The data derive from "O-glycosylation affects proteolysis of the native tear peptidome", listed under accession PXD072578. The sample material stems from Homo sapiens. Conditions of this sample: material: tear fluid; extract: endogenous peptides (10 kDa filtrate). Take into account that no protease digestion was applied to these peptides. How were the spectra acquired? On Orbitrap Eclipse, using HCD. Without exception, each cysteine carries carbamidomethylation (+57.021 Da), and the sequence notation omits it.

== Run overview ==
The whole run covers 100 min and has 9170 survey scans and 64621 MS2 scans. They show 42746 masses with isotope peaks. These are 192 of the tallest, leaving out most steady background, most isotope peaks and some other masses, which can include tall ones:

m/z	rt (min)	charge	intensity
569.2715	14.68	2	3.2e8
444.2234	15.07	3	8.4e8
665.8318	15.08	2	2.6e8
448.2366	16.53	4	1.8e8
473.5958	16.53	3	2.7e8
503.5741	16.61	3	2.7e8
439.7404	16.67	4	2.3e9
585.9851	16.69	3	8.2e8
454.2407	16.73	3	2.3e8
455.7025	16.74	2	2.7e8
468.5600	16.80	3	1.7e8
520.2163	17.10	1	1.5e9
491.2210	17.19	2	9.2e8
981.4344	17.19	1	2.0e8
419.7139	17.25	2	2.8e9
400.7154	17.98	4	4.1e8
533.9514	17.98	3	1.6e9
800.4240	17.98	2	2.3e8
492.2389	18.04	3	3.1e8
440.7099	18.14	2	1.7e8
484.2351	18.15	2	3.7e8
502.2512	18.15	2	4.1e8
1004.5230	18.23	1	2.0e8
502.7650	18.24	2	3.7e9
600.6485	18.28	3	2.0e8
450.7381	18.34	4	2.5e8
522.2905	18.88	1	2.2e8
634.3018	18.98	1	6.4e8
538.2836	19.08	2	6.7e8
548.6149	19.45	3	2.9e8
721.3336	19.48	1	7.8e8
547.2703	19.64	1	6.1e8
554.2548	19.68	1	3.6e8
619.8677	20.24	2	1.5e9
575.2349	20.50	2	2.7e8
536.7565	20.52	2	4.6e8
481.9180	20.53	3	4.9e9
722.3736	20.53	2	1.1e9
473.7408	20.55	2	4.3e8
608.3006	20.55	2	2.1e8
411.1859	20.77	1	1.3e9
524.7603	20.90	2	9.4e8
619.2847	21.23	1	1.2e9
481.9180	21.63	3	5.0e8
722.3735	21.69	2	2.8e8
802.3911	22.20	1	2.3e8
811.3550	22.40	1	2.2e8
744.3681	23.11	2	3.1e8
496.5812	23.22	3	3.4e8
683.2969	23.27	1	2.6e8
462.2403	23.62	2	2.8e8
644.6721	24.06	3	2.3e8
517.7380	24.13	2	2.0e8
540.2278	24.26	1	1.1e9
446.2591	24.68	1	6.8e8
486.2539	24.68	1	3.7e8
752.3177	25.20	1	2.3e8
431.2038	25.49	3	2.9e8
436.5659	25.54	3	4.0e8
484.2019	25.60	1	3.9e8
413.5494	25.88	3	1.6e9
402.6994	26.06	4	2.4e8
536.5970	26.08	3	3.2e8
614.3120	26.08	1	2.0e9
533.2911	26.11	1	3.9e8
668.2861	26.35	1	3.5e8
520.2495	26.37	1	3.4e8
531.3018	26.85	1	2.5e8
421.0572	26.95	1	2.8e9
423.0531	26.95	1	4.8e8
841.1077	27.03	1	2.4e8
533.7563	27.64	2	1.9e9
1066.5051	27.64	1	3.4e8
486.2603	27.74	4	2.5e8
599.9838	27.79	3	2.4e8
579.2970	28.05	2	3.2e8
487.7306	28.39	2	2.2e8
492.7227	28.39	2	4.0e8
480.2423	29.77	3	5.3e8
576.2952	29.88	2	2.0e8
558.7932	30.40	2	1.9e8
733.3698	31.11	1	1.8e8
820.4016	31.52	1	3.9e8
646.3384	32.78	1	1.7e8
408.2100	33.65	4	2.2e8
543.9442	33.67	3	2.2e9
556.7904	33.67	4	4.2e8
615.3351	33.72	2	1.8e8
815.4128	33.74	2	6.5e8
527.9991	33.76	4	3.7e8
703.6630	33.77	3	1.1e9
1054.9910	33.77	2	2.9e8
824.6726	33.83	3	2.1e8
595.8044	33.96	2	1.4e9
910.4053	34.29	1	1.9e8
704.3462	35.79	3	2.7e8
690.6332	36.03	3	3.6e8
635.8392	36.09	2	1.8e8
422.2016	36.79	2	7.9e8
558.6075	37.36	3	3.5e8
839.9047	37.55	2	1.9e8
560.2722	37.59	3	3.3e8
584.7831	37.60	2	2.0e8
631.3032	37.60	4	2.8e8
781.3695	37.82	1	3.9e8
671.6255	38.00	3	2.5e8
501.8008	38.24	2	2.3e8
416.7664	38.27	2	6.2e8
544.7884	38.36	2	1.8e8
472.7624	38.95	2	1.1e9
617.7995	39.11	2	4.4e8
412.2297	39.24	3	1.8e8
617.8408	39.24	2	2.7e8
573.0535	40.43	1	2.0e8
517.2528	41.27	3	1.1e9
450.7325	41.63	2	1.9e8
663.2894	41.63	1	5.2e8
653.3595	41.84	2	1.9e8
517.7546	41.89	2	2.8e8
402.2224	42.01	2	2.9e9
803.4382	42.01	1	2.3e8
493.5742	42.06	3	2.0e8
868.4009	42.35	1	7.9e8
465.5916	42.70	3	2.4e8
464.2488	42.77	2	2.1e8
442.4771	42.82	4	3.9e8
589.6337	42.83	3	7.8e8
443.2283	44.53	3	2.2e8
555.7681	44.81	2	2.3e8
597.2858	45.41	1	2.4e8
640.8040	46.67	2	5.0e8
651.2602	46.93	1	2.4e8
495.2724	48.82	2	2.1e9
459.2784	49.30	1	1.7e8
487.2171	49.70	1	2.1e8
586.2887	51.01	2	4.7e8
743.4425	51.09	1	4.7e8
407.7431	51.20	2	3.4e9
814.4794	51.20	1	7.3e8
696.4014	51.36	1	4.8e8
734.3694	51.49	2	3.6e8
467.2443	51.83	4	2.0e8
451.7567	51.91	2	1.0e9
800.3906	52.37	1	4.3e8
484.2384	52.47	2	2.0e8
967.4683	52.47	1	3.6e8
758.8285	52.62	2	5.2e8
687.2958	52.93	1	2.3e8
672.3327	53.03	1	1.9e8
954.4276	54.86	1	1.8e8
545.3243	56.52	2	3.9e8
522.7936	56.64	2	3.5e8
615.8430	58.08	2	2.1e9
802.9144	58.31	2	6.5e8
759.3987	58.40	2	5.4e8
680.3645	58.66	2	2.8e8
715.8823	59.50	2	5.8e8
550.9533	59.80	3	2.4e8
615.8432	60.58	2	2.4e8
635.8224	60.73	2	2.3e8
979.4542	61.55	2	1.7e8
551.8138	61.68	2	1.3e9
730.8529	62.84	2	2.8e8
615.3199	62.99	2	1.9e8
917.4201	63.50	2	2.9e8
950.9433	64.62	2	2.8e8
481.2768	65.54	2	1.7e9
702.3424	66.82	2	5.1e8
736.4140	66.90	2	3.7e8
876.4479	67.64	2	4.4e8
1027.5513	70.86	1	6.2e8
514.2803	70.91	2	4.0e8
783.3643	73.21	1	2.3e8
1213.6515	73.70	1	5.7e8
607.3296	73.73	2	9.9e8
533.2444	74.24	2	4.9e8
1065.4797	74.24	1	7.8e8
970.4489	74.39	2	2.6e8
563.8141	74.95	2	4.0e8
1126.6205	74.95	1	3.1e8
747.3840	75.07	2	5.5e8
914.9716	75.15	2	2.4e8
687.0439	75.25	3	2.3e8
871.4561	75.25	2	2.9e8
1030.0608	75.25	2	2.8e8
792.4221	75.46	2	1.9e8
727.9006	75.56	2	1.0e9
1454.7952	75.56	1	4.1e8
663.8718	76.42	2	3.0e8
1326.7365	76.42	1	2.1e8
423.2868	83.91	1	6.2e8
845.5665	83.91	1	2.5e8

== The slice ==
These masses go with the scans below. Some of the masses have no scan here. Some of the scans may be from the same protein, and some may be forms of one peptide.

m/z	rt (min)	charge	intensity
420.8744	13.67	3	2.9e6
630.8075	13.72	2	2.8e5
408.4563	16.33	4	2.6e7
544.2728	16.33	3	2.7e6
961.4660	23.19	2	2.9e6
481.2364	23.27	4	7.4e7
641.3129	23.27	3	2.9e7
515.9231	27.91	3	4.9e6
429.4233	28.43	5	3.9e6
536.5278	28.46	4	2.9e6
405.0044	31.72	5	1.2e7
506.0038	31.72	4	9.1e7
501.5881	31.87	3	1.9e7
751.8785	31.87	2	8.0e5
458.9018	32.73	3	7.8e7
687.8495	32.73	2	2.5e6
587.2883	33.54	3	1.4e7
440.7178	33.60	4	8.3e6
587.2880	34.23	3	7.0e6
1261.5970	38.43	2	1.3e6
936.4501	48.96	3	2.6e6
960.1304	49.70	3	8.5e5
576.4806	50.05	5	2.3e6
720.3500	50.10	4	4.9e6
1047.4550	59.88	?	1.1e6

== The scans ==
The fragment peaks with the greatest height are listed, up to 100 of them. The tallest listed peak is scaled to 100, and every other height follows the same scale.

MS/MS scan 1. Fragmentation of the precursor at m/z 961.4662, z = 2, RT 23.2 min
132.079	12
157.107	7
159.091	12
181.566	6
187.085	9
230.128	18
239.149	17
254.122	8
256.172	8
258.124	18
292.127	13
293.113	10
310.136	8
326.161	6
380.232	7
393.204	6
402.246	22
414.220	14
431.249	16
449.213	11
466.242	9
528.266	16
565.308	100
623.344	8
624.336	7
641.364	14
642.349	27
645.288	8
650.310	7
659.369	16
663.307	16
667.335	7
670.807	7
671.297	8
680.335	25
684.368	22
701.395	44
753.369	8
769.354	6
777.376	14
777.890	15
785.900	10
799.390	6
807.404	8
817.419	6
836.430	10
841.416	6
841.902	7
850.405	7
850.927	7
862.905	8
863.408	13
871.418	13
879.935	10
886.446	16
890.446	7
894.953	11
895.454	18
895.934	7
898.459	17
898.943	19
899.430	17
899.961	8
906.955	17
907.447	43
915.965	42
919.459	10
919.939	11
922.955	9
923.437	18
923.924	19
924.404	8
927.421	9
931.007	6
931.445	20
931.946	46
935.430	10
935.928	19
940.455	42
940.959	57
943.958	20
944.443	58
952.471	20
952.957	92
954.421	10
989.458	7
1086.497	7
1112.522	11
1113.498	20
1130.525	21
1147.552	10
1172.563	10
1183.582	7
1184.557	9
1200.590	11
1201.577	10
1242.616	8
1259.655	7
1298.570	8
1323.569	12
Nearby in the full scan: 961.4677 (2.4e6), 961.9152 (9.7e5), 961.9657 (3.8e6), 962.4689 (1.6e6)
Peptide call: AWRNRCQNRDVRQY
Certainty: near certain, 99%
Identified fragments: [(310.136, "y2"), (466.242, "y3"), (565.308, "y4"), (680.335, "y5"), (836.430, "y6"), (258.124, "b2"), (414.220, "b3"), (528.266, "b4"), (684.368, "b5"), (1086.497, "b8"), (1242.616, "b9"), (292.127, "y2-H2O"), (293.113, "y2-NH3"), (449.213, "y3-NH3"), (663.307, "y5-NH3"), (667.335, "b5-NH3"), (670.807, "b10-NH3²⁺"), (230.128, "a2"), (952.471, "p-H2O²⁺"), (952.957, "p-NH3²⁺"), (159.091, "Imm-W")]

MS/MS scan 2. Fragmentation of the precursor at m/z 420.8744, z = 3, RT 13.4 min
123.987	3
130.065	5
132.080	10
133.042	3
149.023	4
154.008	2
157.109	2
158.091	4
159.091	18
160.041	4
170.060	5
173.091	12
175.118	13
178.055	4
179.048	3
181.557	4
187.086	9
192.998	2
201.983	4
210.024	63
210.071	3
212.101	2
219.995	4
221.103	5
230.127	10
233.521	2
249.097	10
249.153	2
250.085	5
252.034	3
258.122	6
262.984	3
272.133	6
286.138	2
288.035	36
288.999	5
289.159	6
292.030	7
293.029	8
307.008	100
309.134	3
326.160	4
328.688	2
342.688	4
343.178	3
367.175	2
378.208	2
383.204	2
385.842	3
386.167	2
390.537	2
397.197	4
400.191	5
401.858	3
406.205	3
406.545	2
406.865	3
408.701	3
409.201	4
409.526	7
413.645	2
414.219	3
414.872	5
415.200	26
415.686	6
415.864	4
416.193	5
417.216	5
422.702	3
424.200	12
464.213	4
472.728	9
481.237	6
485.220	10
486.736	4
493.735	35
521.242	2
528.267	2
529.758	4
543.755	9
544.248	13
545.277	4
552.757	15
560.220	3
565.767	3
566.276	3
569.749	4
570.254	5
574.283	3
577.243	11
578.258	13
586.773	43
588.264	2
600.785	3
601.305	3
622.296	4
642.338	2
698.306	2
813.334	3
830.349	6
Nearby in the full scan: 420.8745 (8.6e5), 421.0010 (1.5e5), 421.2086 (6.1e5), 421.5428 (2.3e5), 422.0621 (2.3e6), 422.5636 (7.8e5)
Against scan 1, this peptide measures about 661.32 Da lighter. Shared peaks include scan 1's b2, b3 and b4. Shifted by that mass: scan 1's y6 to 175.118 (y1 here).
Peptide call: AWRNRCQNR
Certainty: near certain, 99%
Identified fragments: [(175.118, "y1"), (289.159, "y2"), (417.216, "y3"), (577.243, "y4"), (367.175, "y5²⁺"), (424.200, "y6²⁺"), (258.122, "b2"), (414.219, "b3"), (528.267, "b4"), (342.688, "b5²⁺"), (422.702, "b6²⁺"), (486.736, "b7²⁺"), (543.755, "b8²⁺"), (157.109, "y1-H2O"), (158.091, "y1-NH3"), (272.133, "y2-NH3"), (400.191, "y3-NH3"), (560.220, "y4-NH3"), (415.686, "y6-NH3²⁺"), (493.735, "y7-NH3²⁺"), (586.773, "y8-NH3²⁺"), (397.197, "b3-NH3"), (230.127, "a2"), (414.872, "p-H2O³⁺"), (415.200, "p-NH3³⁺"), (133.042, "Imm-C(cam)"), (159.091, "Imm-W")]

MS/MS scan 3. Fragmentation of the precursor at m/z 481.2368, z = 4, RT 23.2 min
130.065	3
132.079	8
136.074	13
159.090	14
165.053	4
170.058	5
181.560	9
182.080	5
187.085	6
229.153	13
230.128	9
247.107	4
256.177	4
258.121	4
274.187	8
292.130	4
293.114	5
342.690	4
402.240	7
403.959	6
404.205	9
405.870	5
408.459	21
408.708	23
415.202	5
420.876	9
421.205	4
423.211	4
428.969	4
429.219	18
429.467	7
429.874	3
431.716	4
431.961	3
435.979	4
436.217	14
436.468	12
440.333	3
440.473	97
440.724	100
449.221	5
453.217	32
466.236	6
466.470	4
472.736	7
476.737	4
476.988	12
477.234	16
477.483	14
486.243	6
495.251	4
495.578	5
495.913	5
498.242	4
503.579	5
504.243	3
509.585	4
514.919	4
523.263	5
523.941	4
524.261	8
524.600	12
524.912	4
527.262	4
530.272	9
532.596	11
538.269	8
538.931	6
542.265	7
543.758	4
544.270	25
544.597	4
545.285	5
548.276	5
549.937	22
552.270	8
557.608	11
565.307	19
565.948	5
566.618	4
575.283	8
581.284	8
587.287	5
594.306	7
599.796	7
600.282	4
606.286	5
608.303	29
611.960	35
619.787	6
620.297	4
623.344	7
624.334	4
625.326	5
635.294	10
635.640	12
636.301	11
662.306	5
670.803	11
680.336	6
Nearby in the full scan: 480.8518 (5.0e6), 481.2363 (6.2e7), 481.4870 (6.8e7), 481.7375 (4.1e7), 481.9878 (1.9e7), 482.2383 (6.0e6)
Same neutral mass as scan 1, in a different charge state and at about the same time. Shared peaks include that scan's b2, y3, y4 and y5.
Peptide call: AWRNRCQNRDVRQY
Certainty: near certain, 99%
Identified fragments: [(182.080, "y1"), (466.236, "y3"), (565.307, "y4"), (680.336, "y5"), (619.787, "y9²⁺"), (503.579, "y11³⁺"), (258.121, "b2"), (342.690, "b5²⁺"), (543.758, "b8²⁺"), (453.217, "b10³⁺"), (486.243, "b11³⁺"), (538.269, "b12³⁺"), (292.130, "y2-H2O"), (293.114, "y2-NH3"), (449.221, "y3-NH3"), (548.276, "y4-NH3"), (670.803, "b10-NH3²⁺"), (230.128, "a2"), (476.737, "p-H2O⁴⁺"), (476.988, "p-NH3⁴⁺"), (136.074, "Imm-Y"), (159.090, "Imm-W"), (477.234, "p-NH3⁴⁺ 13C"), (477.483, "p-NH3⁴⁺ 13C2")]

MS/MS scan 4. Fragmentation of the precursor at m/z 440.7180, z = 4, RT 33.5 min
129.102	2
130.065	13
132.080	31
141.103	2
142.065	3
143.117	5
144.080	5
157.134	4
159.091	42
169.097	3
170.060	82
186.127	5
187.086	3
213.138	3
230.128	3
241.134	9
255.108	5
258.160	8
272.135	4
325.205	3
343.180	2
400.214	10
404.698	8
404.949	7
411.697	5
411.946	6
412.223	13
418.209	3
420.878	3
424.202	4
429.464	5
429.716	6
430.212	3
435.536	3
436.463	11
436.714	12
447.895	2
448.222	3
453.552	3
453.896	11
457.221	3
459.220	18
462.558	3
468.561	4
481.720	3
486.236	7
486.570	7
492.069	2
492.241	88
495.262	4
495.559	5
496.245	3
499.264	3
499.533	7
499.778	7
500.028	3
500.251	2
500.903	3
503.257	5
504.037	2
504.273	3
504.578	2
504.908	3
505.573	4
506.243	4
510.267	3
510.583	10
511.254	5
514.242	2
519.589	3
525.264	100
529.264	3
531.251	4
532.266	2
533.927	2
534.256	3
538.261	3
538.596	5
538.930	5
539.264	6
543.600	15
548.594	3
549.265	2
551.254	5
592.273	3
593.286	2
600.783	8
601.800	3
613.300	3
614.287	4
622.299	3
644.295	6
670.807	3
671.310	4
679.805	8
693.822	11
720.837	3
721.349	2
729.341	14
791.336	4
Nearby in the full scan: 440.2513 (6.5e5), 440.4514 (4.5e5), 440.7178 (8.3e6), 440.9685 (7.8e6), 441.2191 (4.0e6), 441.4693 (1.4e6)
Peptide call: WVAWRNRCQNRDV
Certainty: near certain, 99%
Identified fragments: [(503.257, "y4"), (531.251, "y8²⁺"), (468.561, "y10³⁺"), (492.241, "y11³⁺"), (525.264, "y12³⁺"), (486.236, "y4-NH3"), (613.300, "y5-H2O"), (614.287, "y5-NH3"), (600.783, "y9-NH3²⁺"), (693.822, "y10-NH3²⁺"), (729.341, "y11-NH3²⁺"), (258.160, "a2"), (436.463, "p-NH3⁴⁺"), (159.091, "Imm-W"), (436.714, "p-NH3⁴⁺ 13C")]

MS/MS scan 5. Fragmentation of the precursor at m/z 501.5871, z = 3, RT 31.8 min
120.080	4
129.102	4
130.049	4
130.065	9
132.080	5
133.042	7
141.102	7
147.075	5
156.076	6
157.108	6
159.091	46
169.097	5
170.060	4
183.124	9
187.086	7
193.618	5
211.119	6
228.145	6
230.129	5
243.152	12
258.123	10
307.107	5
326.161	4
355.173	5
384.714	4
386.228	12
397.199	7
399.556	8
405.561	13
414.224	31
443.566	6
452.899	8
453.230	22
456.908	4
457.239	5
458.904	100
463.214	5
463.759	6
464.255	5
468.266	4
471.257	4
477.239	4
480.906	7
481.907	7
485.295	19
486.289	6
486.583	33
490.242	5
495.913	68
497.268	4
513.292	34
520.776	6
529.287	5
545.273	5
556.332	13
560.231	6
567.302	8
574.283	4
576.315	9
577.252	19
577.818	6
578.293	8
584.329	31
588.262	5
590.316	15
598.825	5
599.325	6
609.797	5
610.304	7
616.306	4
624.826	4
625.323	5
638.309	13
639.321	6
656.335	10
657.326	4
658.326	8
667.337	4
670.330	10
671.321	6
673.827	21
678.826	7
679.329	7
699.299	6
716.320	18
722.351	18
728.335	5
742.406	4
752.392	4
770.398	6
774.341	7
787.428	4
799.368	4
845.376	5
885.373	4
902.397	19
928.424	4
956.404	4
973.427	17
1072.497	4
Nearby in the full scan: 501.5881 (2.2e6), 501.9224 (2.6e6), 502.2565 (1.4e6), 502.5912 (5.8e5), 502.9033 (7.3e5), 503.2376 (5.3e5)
Peptide call: RAWVAWRNRCQ
Certainty: near certain, 99%
Identified fragments: [(147.075, "y1"), (307.107, "y2"), (463.214, "y3"), (577.252, "y4"), (545.273, "y8²⁺"), (638.309, "y9²⁺"), (673.827, "y10²⁺"), (228.145, "b2"), (414.224, "b3"), (513.292, "b4"), (584.329, "b5"), (770.398, "b6"), (463.759, "b7²⁺"), (520.776, "b8²⁺"), (598.825, "b9²⁺"), (130.049, "y1-NH3"), (560.231, "y4-NH3"), (716.320, "y5-NH3"), (902.397, "y6-NH3"), (973.427, "y7-NH3"), (1072.497, "y8-NH3"), (211.119, "b2-NH3"), (397.199, "b3-NH3"), (567.302, "b5-NH3"), (752.392, "b6-H2O"), (590.316, "b9-NH3²⁺"), (670.330, "b10-NH3²⁺"), (386.228, "a3"), (485.295, "a4"), (556.332, "a5"), (495.913, "p-NH3³⁺"), (230.129, "int(AW-CO)"), (258.123, "int(AW)"), (133.042, "Imm-C(cam)"), (159.091, "Imm-W"), (599.325, "b9²⁺ 13C")]

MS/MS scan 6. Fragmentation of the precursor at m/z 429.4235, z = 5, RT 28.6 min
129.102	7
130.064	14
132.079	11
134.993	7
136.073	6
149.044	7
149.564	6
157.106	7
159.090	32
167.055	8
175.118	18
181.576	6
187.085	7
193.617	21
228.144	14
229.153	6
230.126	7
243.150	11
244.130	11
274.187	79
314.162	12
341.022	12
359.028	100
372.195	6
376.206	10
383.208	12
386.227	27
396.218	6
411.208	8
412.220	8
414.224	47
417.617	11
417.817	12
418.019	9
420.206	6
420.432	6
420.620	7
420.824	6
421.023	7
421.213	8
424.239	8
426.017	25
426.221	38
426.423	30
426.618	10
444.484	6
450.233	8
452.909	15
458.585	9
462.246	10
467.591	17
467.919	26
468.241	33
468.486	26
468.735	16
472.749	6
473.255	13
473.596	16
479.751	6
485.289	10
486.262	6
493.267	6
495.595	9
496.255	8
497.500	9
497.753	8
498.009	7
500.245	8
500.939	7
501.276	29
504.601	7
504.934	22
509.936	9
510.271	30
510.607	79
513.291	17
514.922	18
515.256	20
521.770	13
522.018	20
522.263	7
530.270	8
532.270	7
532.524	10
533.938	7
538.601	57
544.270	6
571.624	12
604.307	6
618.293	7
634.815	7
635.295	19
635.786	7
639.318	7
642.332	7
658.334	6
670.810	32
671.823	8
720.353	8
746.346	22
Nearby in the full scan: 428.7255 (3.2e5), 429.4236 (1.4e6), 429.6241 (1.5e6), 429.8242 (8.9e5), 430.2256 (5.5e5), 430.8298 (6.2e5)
Compared with scan 5, the neutral mass is about 640.34 Da heavier. Recurring here: that scan's b2, b3 and b4.
Peptide call: RAWVAWRNRCQNRDVR
Certainty: very likely, 90%
Identified fragments: [(175.118, "y1"), (274.187, "y2"), (544.270, "y12³⁺"), (639.318, "y14³⁺"), (228.144, "b2"), (414.224, "b3"), (513.291, "b4"), (157.106, "y1-H2O"), (642.332, "y5-NH3"), (396.218, "b3-H2O"), (386.227, "a3"), (426.017, "p-NH3⁵⁺"), (159.090, "Imm-W"), (426.221, "p-NH3⁵⁺ 13C"), (426.423, "p-NH3⁵⁺ 13C2")]

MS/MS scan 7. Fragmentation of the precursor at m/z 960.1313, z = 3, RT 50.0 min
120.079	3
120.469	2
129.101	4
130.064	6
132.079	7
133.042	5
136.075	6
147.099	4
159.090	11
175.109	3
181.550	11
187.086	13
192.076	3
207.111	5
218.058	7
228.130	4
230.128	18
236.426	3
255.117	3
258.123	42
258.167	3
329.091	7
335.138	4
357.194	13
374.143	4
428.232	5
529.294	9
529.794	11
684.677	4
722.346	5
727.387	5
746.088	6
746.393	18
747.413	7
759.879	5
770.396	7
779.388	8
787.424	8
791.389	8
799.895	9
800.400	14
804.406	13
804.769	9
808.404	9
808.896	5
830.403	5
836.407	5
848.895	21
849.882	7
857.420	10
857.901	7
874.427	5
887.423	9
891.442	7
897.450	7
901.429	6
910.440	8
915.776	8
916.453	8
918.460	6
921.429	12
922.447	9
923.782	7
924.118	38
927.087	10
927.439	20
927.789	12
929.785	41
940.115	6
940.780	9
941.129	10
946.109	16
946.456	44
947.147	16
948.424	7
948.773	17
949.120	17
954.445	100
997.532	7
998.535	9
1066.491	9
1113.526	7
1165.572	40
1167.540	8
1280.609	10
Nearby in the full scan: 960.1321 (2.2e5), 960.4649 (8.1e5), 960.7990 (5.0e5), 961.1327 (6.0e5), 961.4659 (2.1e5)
Peptide call: AWVAWRNRCQNRDVRQYVQGCGV
Certainty: very likely, 90%
Identified fragments: [(175.109, "y2"), (335.138, "y3"), (1066.491, "y9"), (1165.572, "y10"), (1280.609, "y11"), (874.427, "y21³⁺"), (258.123, "b2"), (357.194, "b3"), (428.232, "b4"), (770.396, "b6"), (799.895, "b12²⁺"), (857.420, "b13²⁺"), (791.389, "b12-NH3²⁺"), (848.895, "b13-NH3²⁺"), (230.128, "a2"), (954.445, "p-NH3³⁺"), (133.042, "Imm-C(cam)"), (136.075, "Imm-Y"), (159.090, "Imm-W"), (800.400, "b12²⁺ 13C")]

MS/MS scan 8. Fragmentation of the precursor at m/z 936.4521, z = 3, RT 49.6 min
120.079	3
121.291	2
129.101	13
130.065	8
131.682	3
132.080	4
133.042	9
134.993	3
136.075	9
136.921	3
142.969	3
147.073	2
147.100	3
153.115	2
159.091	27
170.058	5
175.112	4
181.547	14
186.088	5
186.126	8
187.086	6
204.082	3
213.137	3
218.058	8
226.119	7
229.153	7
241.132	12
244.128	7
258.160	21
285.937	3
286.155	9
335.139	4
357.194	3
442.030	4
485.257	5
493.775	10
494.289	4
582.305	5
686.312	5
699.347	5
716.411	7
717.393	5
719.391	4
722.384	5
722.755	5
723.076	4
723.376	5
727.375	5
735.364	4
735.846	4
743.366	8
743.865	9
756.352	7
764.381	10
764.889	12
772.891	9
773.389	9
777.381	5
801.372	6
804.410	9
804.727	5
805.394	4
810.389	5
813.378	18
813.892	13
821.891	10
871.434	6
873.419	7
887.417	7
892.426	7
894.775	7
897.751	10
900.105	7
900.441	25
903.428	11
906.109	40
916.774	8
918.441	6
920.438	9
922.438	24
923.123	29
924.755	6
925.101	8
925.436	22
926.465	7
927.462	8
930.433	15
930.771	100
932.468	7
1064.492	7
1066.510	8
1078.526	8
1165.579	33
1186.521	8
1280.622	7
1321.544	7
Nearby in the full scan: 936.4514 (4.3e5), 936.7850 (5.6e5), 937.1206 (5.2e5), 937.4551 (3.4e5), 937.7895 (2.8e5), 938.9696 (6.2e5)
Against scan 7, the neutral mass is about 71.04 Da lighter. Shared peaks include scan 7's y3, y9, y10 and y11. Moved by the same mass, divided by the ion's charge: scan 7's b3 to 286.155 (b2 here), b4 to 357.194 (b3 here), b12²⁺ to 764.381 (b11²⁺ here), b13²⁺ to 821.891 (b12²⁺ here).
Peptide call: WVAWRNRCQNRDVRQYVQGCGV
Certainty: very likely, 90%
Identified fragments: [(335.139, "y3"), (1066.510, "y9"), (1165.579, "y10"), (1280.622, "y11"), (286.155, "b2"), (357.194, "b3"), (485.257, "b7²⁺"), (764.381, "b11²⁺"), (821.891, "b12²⁺"), (871.434, "b13²⁺"), (813.378, "b12-NH3²⁺"), (258.160, "a2"), (930.771, "p-NH3³⁺"), (133.042, "Imm-C(cam)"), (136.075, "Imm-Y"), (159.091, "Imm-W"), (764.889, "b11²⁺ 13C")]

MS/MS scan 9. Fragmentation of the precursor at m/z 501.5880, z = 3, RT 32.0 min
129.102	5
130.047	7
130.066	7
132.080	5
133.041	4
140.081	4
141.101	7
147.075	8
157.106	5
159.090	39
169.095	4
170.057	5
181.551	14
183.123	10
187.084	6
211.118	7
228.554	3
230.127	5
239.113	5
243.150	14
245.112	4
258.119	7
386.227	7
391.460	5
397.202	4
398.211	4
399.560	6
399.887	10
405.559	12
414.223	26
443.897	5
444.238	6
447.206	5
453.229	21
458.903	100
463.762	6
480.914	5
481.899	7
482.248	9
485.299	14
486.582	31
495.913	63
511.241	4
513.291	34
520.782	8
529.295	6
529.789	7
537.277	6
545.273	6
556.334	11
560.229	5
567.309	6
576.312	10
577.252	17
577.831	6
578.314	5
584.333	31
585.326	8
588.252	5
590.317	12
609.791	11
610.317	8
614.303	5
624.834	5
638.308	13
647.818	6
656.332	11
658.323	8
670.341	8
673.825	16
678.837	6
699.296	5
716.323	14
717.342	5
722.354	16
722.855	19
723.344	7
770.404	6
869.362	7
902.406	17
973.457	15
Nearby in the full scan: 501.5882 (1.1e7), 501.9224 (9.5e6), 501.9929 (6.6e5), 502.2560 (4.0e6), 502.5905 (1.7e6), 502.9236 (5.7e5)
Same precursor as scan 5 and at about the same time. The peaks in common include that scan's b6, b7²⁺, b8²⁺, y1, y4, y8²⁺, y9²⁺ and y10²⁺.
Peptide call: RAWVAWRNRCQ
Certainty: near certain, 99%
Identified fragments: [(147.075, "y1"), (577.252, "y4"), (545.273, "y8²⁺"), (638.308, "y9²⁺"), (673.825, "y10²⁺"), (414.223, "b3"), (513.291, "b4"), (584.333, "b5"), (770.404, "b6"), (463.762, "b7²⁺"), (520.782, "b8²⁺"), (678.837, "b10²⁺"), (560.229, "y4-NH3"), (716.323, "y5-NH3"), (902.406, "y6-NH3"), (973.457, "y7-NH3"), (211.118, "b2-NH3"), (397.202, "b3-NH3"), (567.309, "b5-NH3"), (590.317, "b9-NH3²⁺"), (670.341, "b10-NH3²⁺"), (386.227, "a3"), (485.299, "a4"), (556.334, "a5"), (495.913, "p-NH3³⁺"), (133.041, "Imm-C(cam)"), (159.090, "Imm-W")]

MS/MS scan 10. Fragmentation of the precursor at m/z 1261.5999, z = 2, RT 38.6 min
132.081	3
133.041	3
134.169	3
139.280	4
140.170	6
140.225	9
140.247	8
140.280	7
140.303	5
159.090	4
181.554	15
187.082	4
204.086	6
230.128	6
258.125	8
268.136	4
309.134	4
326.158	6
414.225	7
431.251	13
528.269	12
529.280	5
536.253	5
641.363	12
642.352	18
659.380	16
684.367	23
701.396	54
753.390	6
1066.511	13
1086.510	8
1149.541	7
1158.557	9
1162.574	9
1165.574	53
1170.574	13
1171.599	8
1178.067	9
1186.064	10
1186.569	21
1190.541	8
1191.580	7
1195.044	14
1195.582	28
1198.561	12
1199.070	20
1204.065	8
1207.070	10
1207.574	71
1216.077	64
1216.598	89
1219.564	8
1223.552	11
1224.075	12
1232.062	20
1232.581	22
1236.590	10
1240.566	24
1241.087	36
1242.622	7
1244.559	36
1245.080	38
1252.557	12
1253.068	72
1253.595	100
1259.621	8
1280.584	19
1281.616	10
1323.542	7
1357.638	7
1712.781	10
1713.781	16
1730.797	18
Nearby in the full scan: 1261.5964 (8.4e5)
Compared with scan 7, this peptide measures about 356.19 Da lighter. Shared peaks include scan 7's b2, y9, y10 and y11.
Peptide call: AWRNRCQNRDVRQYVQGCGV
Certainty: very likely, 90%
Identified fragments: [(1066.511, "y9"), (1165.574, "y10"), (1280.584, "y11"), (258.125, "b2"), (414.225, "b3"), (528.269, "b4"), (684.367, "b5"), (1086.510, "b8"), (1242.622, "b9"), (1357.638, "b10"), (230.128, "a2"), (1253.068, "p-NH3²⁺"), (159.090, "Imm-W")]

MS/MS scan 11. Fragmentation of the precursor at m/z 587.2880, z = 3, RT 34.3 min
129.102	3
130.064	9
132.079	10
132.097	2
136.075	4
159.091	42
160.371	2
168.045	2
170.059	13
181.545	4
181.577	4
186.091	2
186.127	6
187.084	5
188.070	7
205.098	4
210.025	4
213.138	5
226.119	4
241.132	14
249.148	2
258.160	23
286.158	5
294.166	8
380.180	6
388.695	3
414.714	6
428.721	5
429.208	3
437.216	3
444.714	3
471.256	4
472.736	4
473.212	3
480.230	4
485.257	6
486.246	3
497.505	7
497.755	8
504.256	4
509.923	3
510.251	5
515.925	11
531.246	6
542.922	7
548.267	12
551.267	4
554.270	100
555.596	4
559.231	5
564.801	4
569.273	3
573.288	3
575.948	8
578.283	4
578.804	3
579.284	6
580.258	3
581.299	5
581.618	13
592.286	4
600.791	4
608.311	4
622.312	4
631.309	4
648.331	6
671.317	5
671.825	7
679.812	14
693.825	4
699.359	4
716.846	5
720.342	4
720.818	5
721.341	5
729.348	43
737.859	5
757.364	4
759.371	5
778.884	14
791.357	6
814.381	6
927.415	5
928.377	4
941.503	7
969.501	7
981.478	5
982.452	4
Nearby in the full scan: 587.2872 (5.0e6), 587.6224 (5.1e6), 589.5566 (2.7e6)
Peptide call: WVAWRNRCQNRDV
Certainty: very likely, 85%
Identified fragments: [(631.309, "y5"), (791.357, "y6"), (531.246, "y8²⁺"), (737.859, "y11²⁺"), (286.158, "b2"), (699.359, "b5"), (969.501, "b7"), (485.257, "b7²⁺"), (600.791, "y9-NH3²⁺"), (693.825, "y10-NH3²⁺"), (729.348, "y11-NH3²⁺"), (778.884, "y12-NH3²⁺"), (258.160, "a2"), (581.618, "p-NH3³⁺"), (159.091, "Imm-W")]

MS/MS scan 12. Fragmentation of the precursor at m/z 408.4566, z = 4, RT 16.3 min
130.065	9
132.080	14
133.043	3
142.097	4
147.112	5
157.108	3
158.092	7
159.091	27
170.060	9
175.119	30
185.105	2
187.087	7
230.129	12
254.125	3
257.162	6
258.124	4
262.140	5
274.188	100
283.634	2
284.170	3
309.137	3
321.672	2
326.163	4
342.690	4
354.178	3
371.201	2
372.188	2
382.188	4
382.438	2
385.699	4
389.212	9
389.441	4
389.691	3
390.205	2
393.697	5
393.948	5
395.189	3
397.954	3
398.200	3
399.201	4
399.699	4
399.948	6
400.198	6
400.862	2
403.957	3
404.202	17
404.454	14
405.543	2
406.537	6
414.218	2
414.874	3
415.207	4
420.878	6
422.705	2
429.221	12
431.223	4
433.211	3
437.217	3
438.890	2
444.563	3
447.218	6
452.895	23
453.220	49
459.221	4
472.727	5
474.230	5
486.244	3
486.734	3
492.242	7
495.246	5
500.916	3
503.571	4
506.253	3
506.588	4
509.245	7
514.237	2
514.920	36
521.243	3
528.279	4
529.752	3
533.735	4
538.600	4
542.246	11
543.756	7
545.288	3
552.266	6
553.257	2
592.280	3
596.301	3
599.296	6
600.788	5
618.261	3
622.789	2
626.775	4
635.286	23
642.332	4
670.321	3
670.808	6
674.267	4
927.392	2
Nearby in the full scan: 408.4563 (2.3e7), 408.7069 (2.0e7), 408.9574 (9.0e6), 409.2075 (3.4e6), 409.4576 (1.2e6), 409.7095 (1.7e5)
Relative to scan 1, the neutral mass is about 291.12 Da lighter. Recurring here: that scan's b2. Moved by the same mass: that scan's y3 to 175.119 (y1 here), y4 to 274.188 (y2 here), y5 to 389.212 (y3 here).
Peptide call: AWRNRCQNRDVR
Certainty: near certain, 99%
Identified fragments: [(175.119, "y1"), (274.188, "y2"), (389.212, "y3"), (474.230, "y7²⁺"), (406.537, "y9³⁺"), (258.124, "b2"), (342.690, "b5²⁺"), (422.705, "b6²⁺"), (486.734, "b7²⁺"), (543.756, "b8²⁺"), (414.874, "b9³⁺"), (453.220, "b10³⁺"), (486.244, "b11³⁺"), (157.108, "y1-H2O"), (158.092, "y1-NH3"), (257.162, "y2-NH3"), (371.201, "y3-H2O"), (372.188, "y3-NH3"), (642.332, "y5-NH3"), (321.672, "y5-NH3²⁺"), (385.699, "y6-NH3²⁺"), (600.788, "y9-NH3²⁺"), (670.321, "b10-H2O²⁺"), (670.808, "b10-NH3²⁺"), (230.129, "a2"), (403.957, "p-H2O⁴⁺"), (404.202, "p-NH3⁴⁺"), (514.237, "int(QNRD)"), (133.043, "Imm-C(cam)"), (159.091, "Imm-W"), (404.454, "p-NH3⁴⁺ 13C"), (415.207, "b9³⁺ 13C")]

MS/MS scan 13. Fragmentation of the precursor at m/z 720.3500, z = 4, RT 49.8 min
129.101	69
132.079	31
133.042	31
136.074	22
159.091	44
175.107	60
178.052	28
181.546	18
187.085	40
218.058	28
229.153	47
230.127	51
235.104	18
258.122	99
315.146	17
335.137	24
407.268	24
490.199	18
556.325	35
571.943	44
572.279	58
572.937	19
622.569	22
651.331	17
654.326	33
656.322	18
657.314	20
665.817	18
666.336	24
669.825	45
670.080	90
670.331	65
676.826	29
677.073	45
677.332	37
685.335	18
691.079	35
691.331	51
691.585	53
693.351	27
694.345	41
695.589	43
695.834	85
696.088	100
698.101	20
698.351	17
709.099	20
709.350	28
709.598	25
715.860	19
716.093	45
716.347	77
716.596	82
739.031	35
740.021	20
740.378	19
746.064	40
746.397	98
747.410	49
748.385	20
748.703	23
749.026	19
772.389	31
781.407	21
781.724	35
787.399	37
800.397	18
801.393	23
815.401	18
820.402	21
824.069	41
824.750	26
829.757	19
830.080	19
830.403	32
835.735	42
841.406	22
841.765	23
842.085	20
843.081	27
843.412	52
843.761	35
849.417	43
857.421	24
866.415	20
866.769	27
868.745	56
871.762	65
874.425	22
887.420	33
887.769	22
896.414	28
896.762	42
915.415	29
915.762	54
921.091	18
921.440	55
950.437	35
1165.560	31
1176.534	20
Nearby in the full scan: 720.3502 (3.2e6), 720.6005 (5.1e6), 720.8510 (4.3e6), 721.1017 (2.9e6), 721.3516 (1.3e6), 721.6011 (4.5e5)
Same neutral mass as scan 7, in a different charge state and at about the same time. The peaks in common include that scan's b2, b13²⁺, y2, y3, y10 and y21³⁺.
Peptide call: AWVAWRNRCQNRDVRQYVQGCGV
Certainty: very likely, 90%
Identified fragments: [(175.107, "y2"), (335.137, "y3"), (1165.560, "y10"), (841.406, "y20³⁺"), (874.425, "y21³⁺"), (258.122, "b2"), (857.421, "b13²⁺"), (571.943, "b13³⁺"), (829.757, "b19³⁺"), (921.091, "b22³⁺"), (656.322, "b10-NH3²⁺"), (230.127, "a2"), (715.860, "p-H2O⁴⁺"), (716.093, "p-NH3⁴⁺"), (133.042, "Imm-C(cam)"), (136.074, "Imm-Y"), (159.091, "Imm-W"), (572.279, "b13³⁺ 13C"), (716.347, "p-NH3⁴⁺ 13C"), (716.596, "p-NH3⁴⁺ 13C2")]

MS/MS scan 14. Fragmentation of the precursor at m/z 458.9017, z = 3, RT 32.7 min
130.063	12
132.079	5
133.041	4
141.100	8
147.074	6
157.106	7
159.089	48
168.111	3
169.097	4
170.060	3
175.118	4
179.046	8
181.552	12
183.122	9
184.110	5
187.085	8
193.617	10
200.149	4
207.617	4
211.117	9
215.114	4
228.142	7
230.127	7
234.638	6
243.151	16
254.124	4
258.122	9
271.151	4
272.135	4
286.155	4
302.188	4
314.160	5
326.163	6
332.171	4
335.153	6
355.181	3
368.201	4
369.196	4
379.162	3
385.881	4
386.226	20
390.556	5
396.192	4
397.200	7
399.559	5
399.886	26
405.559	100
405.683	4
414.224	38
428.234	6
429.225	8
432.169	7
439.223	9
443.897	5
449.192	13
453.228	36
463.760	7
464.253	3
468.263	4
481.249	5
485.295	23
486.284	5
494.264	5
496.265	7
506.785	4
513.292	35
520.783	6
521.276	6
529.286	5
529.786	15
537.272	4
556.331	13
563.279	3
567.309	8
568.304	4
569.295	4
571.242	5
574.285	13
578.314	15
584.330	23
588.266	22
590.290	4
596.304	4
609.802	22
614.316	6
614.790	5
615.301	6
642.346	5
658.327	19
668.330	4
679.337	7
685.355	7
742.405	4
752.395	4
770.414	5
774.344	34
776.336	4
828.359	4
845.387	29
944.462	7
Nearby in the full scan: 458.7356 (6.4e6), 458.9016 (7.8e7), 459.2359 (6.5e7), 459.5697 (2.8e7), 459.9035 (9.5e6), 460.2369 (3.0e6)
Against scan 5, this peptide measures about 128.06 Da lighter. Recurring here: scan 5's b2, b3, b4, b5, b6, b7²⁺ and b8²⁺. Moved by the same mass, divided by the ion's charge: scan 5's y2 to 179.046 (y1 here), y3 to 335.153 (y2 here), y4 to 449.192 (y3 here), y8²⁺ to 481.249 (y7²⁺ here), y9²⁺ to 574.285 (y8²⁺ here).
Peptide call: RAWVAWRNRC
Certainty: near certain, 99%
Identified fragments: [(179.046, "y1"), (335.153, "y2"), (449.192, "y3"), (396.192, "y5²⁺"), (481.249, "y7²⁺"), (574.285, "y8²⁺"), (609.802, "y9²⁺"), (228.142, "b2"), (414.224, "b3"), (207.617, "b3²⁺"), (513.292, "b4"), (584.330, "b5"), (770.414, "b6"), (463.760, "b7²⁺"), (520.783, "b8²⁺"), (432.169, "y3-NH3"), (588.266, "y4-NH3"), (774.344, "y5-NH3"), (845.387, "y6-NH3"), (944.462, "y7-NH3"), (211.117, "b2-NH3"), (397.200, "b3-NH3"), (496.265, "b4-NH3"), (567.309, "b5-NH3"), (752.395, "b6-H2O"), (200.149, "a2"), (386.226, "a3"), (453.228, "p-NH3³⁺"), (230.127, "int(AW-CO)"), (258.122, "int(AW)"), (271.151, "int(RN)"), (286.155, "int(WV)"), (159.089, "Imm-W")]

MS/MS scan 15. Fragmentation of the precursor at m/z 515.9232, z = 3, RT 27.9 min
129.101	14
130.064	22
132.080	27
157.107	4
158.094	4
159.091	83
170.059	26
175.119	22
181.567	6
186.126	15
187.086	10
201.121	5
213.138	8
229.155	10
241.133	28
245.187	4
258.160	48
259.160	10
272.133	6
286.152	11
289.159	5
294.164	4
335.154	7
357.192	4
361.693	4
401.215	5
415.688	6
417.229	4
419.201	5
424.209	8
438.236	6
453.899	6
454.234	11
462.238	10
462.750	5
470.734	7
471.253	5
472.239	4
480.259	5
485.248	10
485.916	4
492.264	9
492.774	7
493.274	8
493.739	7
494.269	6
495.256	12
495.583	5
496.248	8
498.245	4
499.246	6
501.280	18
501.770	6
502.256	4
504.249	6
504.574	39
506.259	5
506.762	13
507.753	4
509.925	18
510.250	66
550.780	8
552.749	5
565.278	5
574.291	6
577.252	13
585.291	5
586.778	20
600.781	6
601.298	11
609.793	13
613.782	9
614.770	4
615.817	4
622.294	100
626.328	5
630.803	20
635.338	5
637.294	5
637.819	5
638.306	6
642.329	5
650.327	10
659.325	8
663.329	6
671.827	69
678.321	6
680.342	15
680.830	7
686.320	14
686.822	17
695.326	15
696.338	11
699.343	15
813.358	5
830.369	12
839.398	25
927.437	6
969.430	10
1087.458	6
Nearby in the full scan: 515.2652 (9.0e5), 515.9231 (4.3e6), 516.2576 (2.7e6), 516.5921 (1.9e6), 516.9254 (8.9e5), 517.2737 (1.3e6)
Compared with scan 11, this peptide measures about 214.09 Da lighter. Recurring here: that scan's b2. Shifted by that mass, divided by the ion's charge: that scan's y6 to 577.252 (y4 here), y8²⁺ to 424.209 (y6²⁺ here), y11²⁺ to 630.803 (y9²⁺ here).
Peptide call: WVAWRNRCQNR
Certainty: near certain, 99%
Identified fragments: [(175.119, "y1"), (289.159, "y2"), (577.252, "y4"), (424.209, "y6²⁺"), (502.256, "y7²⁺"), (630.803, "y9²⁺"), (680.342, "y10²⁺"), (453.899, "y10³⁺"), (286.152, "b2"), (357.192, "b3"), (565.278, "b8²⁺"), (686.320, "b10²⁺"), (157.107, "y1-H2O"), (158.094, "y1-NH3"), (272.133, "y2-NH3"), (830.369, "y6-NH3"), (415.688, "y6-NH3²⁺"), (493.739, "y7-NH3²⁺"), (586.778, "y8-NH3²⁺"), (622.294, "y9-NH3²⁺"), (671.827, "y10-NH3²⁺"), (258.160, "a2"), (509.925, "p-H2O³⁺"), (510.250, "p-NH3³⁺"), (159.091, "Imm-W"), (686.822, "b10²⁺ 13C")]

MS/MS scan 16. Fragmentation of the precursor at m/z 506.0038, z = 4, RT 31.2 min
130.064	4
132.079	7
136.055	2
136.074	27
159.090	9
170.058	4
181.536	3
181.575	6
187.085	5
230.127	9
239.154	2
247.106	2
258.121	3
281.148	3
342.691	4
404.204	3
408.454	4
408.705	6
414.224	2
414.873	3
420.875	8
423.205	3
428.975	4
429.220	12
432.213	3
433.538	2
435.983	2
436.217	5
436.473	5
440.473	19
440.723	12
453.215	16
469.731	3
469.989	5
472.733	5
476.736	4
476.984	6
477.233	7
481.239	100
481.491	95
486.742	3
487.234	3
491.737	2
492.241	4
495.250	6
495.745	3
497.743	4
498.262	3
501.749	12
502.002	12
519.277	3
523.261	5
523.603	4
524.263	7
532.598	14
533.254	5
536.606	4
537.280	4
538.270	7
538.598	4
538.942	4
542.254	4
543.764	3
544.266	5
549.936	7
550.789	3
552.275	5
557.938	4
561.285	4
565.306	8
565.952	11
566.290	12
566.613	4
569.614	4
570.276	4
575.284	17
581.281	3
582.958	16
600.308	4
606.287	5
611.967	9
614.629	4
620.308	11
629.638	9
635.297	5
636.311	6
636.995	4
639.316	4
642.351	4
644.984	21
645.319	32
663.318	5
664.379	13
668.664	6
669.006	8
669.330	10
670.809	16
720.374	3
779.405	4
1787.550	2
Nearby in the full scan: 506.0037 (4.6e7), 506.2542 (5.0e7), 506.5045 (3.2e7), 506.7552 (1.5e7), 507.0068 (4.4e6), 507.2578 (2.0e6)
Compared with scan 3, the neutral mass is about 99.07 Da heavier. Recurring here: that scan's b2, b5²⁺, b8²⁺, b10³⁺ and b12³⁺. Shifted by that mass, divided by the ion's charge: that scan's y1 to 281.148 (y2 here), y3 to 565.306 (y4 here), y4 to 664.379 (y5 here), y5 to 779.405 (y6 here), y9²⁺ to 669.330 (y10²⁺ here).
Peptide call: AWRNRCQNRDVRQYV
Certainty: near certain, 99%
Identified fragments: [(281.148, "y2"), (565.306, "y4"), (664.379, "y5"), (779.405, "y6"), (669.330, "y10²⁺"), (536.606, "y12³⁺"), (258.121, "b2"), (414.224, "b3"), (342.691, "b5²⁺"), (486.742, "b7²⁺"), (543.764, "b8²⁺"), (414.873, "b9³⁺"), (453.215, "b10³⁺"), (538.270, "b12³⁺"), (670.809, "b10-NH3²⁺"), (230.127, "a2"), (501.749, "p-NH3⁴⁺"), (136.074, "Imm-Y"), (159.090, "Imm-W"), (502.002, "p-NH3⁴⁺ 13C")]

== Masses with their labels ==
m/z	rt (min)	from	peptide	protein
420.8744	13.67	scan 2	AWRNRCQNR	LYZ
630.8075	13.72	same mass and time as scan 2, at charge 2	AWRNRCQNR	LYZ
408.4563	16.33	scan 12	AWRNRCQNRDVR	LYZ
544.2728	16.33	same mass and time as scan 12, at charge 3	AWRNRCQNRDVR	LYZ
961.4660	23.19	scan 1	AWRNRCQNRDVRQY	LYZ
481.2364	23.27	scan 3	AWRNRCQNRDVRQY	LYZ
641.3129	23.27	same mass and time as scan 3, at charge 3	AWRNRCQNRDVRQY	LYZ
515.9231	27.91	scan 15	WVAWRNRCQNR	LYZ
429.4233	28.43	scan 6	RAWVAWRNRCQNRDVR	LYZ
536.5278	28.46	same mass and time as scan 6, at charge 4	RAWVAWRNRCQNRDVR	LYZ
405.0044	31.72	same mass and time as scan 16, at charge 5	AWRNRCQNRDVRQYV	LYZ
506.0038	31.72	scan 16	AWRNRCQNRDVRQYV	LYZ
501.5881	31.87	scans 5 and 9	RAWVAWRNRCQ	LYZ
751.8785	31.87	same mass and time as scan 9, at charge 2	RAWVAWRNRCQ	LYZ
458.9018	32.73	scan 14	RAWVAWRNRC	LYZ
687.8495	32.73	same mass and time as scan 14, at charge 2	RAWVAWRNRC	LYZ
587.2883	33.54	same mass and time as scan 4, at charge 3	WVAWRNRCQNRDV	LYZ
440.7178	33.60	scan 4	WVAWRNRCQNRDV	LYZ
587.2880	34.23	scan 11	WVAWRNRCQNRDV	LYZ
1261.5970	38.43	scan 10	AWRNRCQNRDVRQYVQGCGV	LYZ
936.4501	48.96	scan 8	WVAWRNRCQNRDVRQYVQGCGV	LYZ
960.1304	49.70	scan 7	AWVAWRNRCQNRDVRQYVQGCGV	LYZ
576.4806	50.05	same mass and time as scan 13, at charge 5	AWVAWRNRCQNRDVRQYVQGCGV	LYZ
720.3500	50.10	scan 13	AWVAWRNRCQNRDVRQYVQGCGV	LYZ
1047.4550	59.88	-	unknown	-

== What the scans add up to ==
- Scans 1, 2, 3, 4, 5, 6, 7, 8, 9, 10, 11, 12, 13, 14, 15 and 16: 12 peptides of Lysozyme C (LYZ, P61626). These scans cover residues 125-148 of its 148 residues.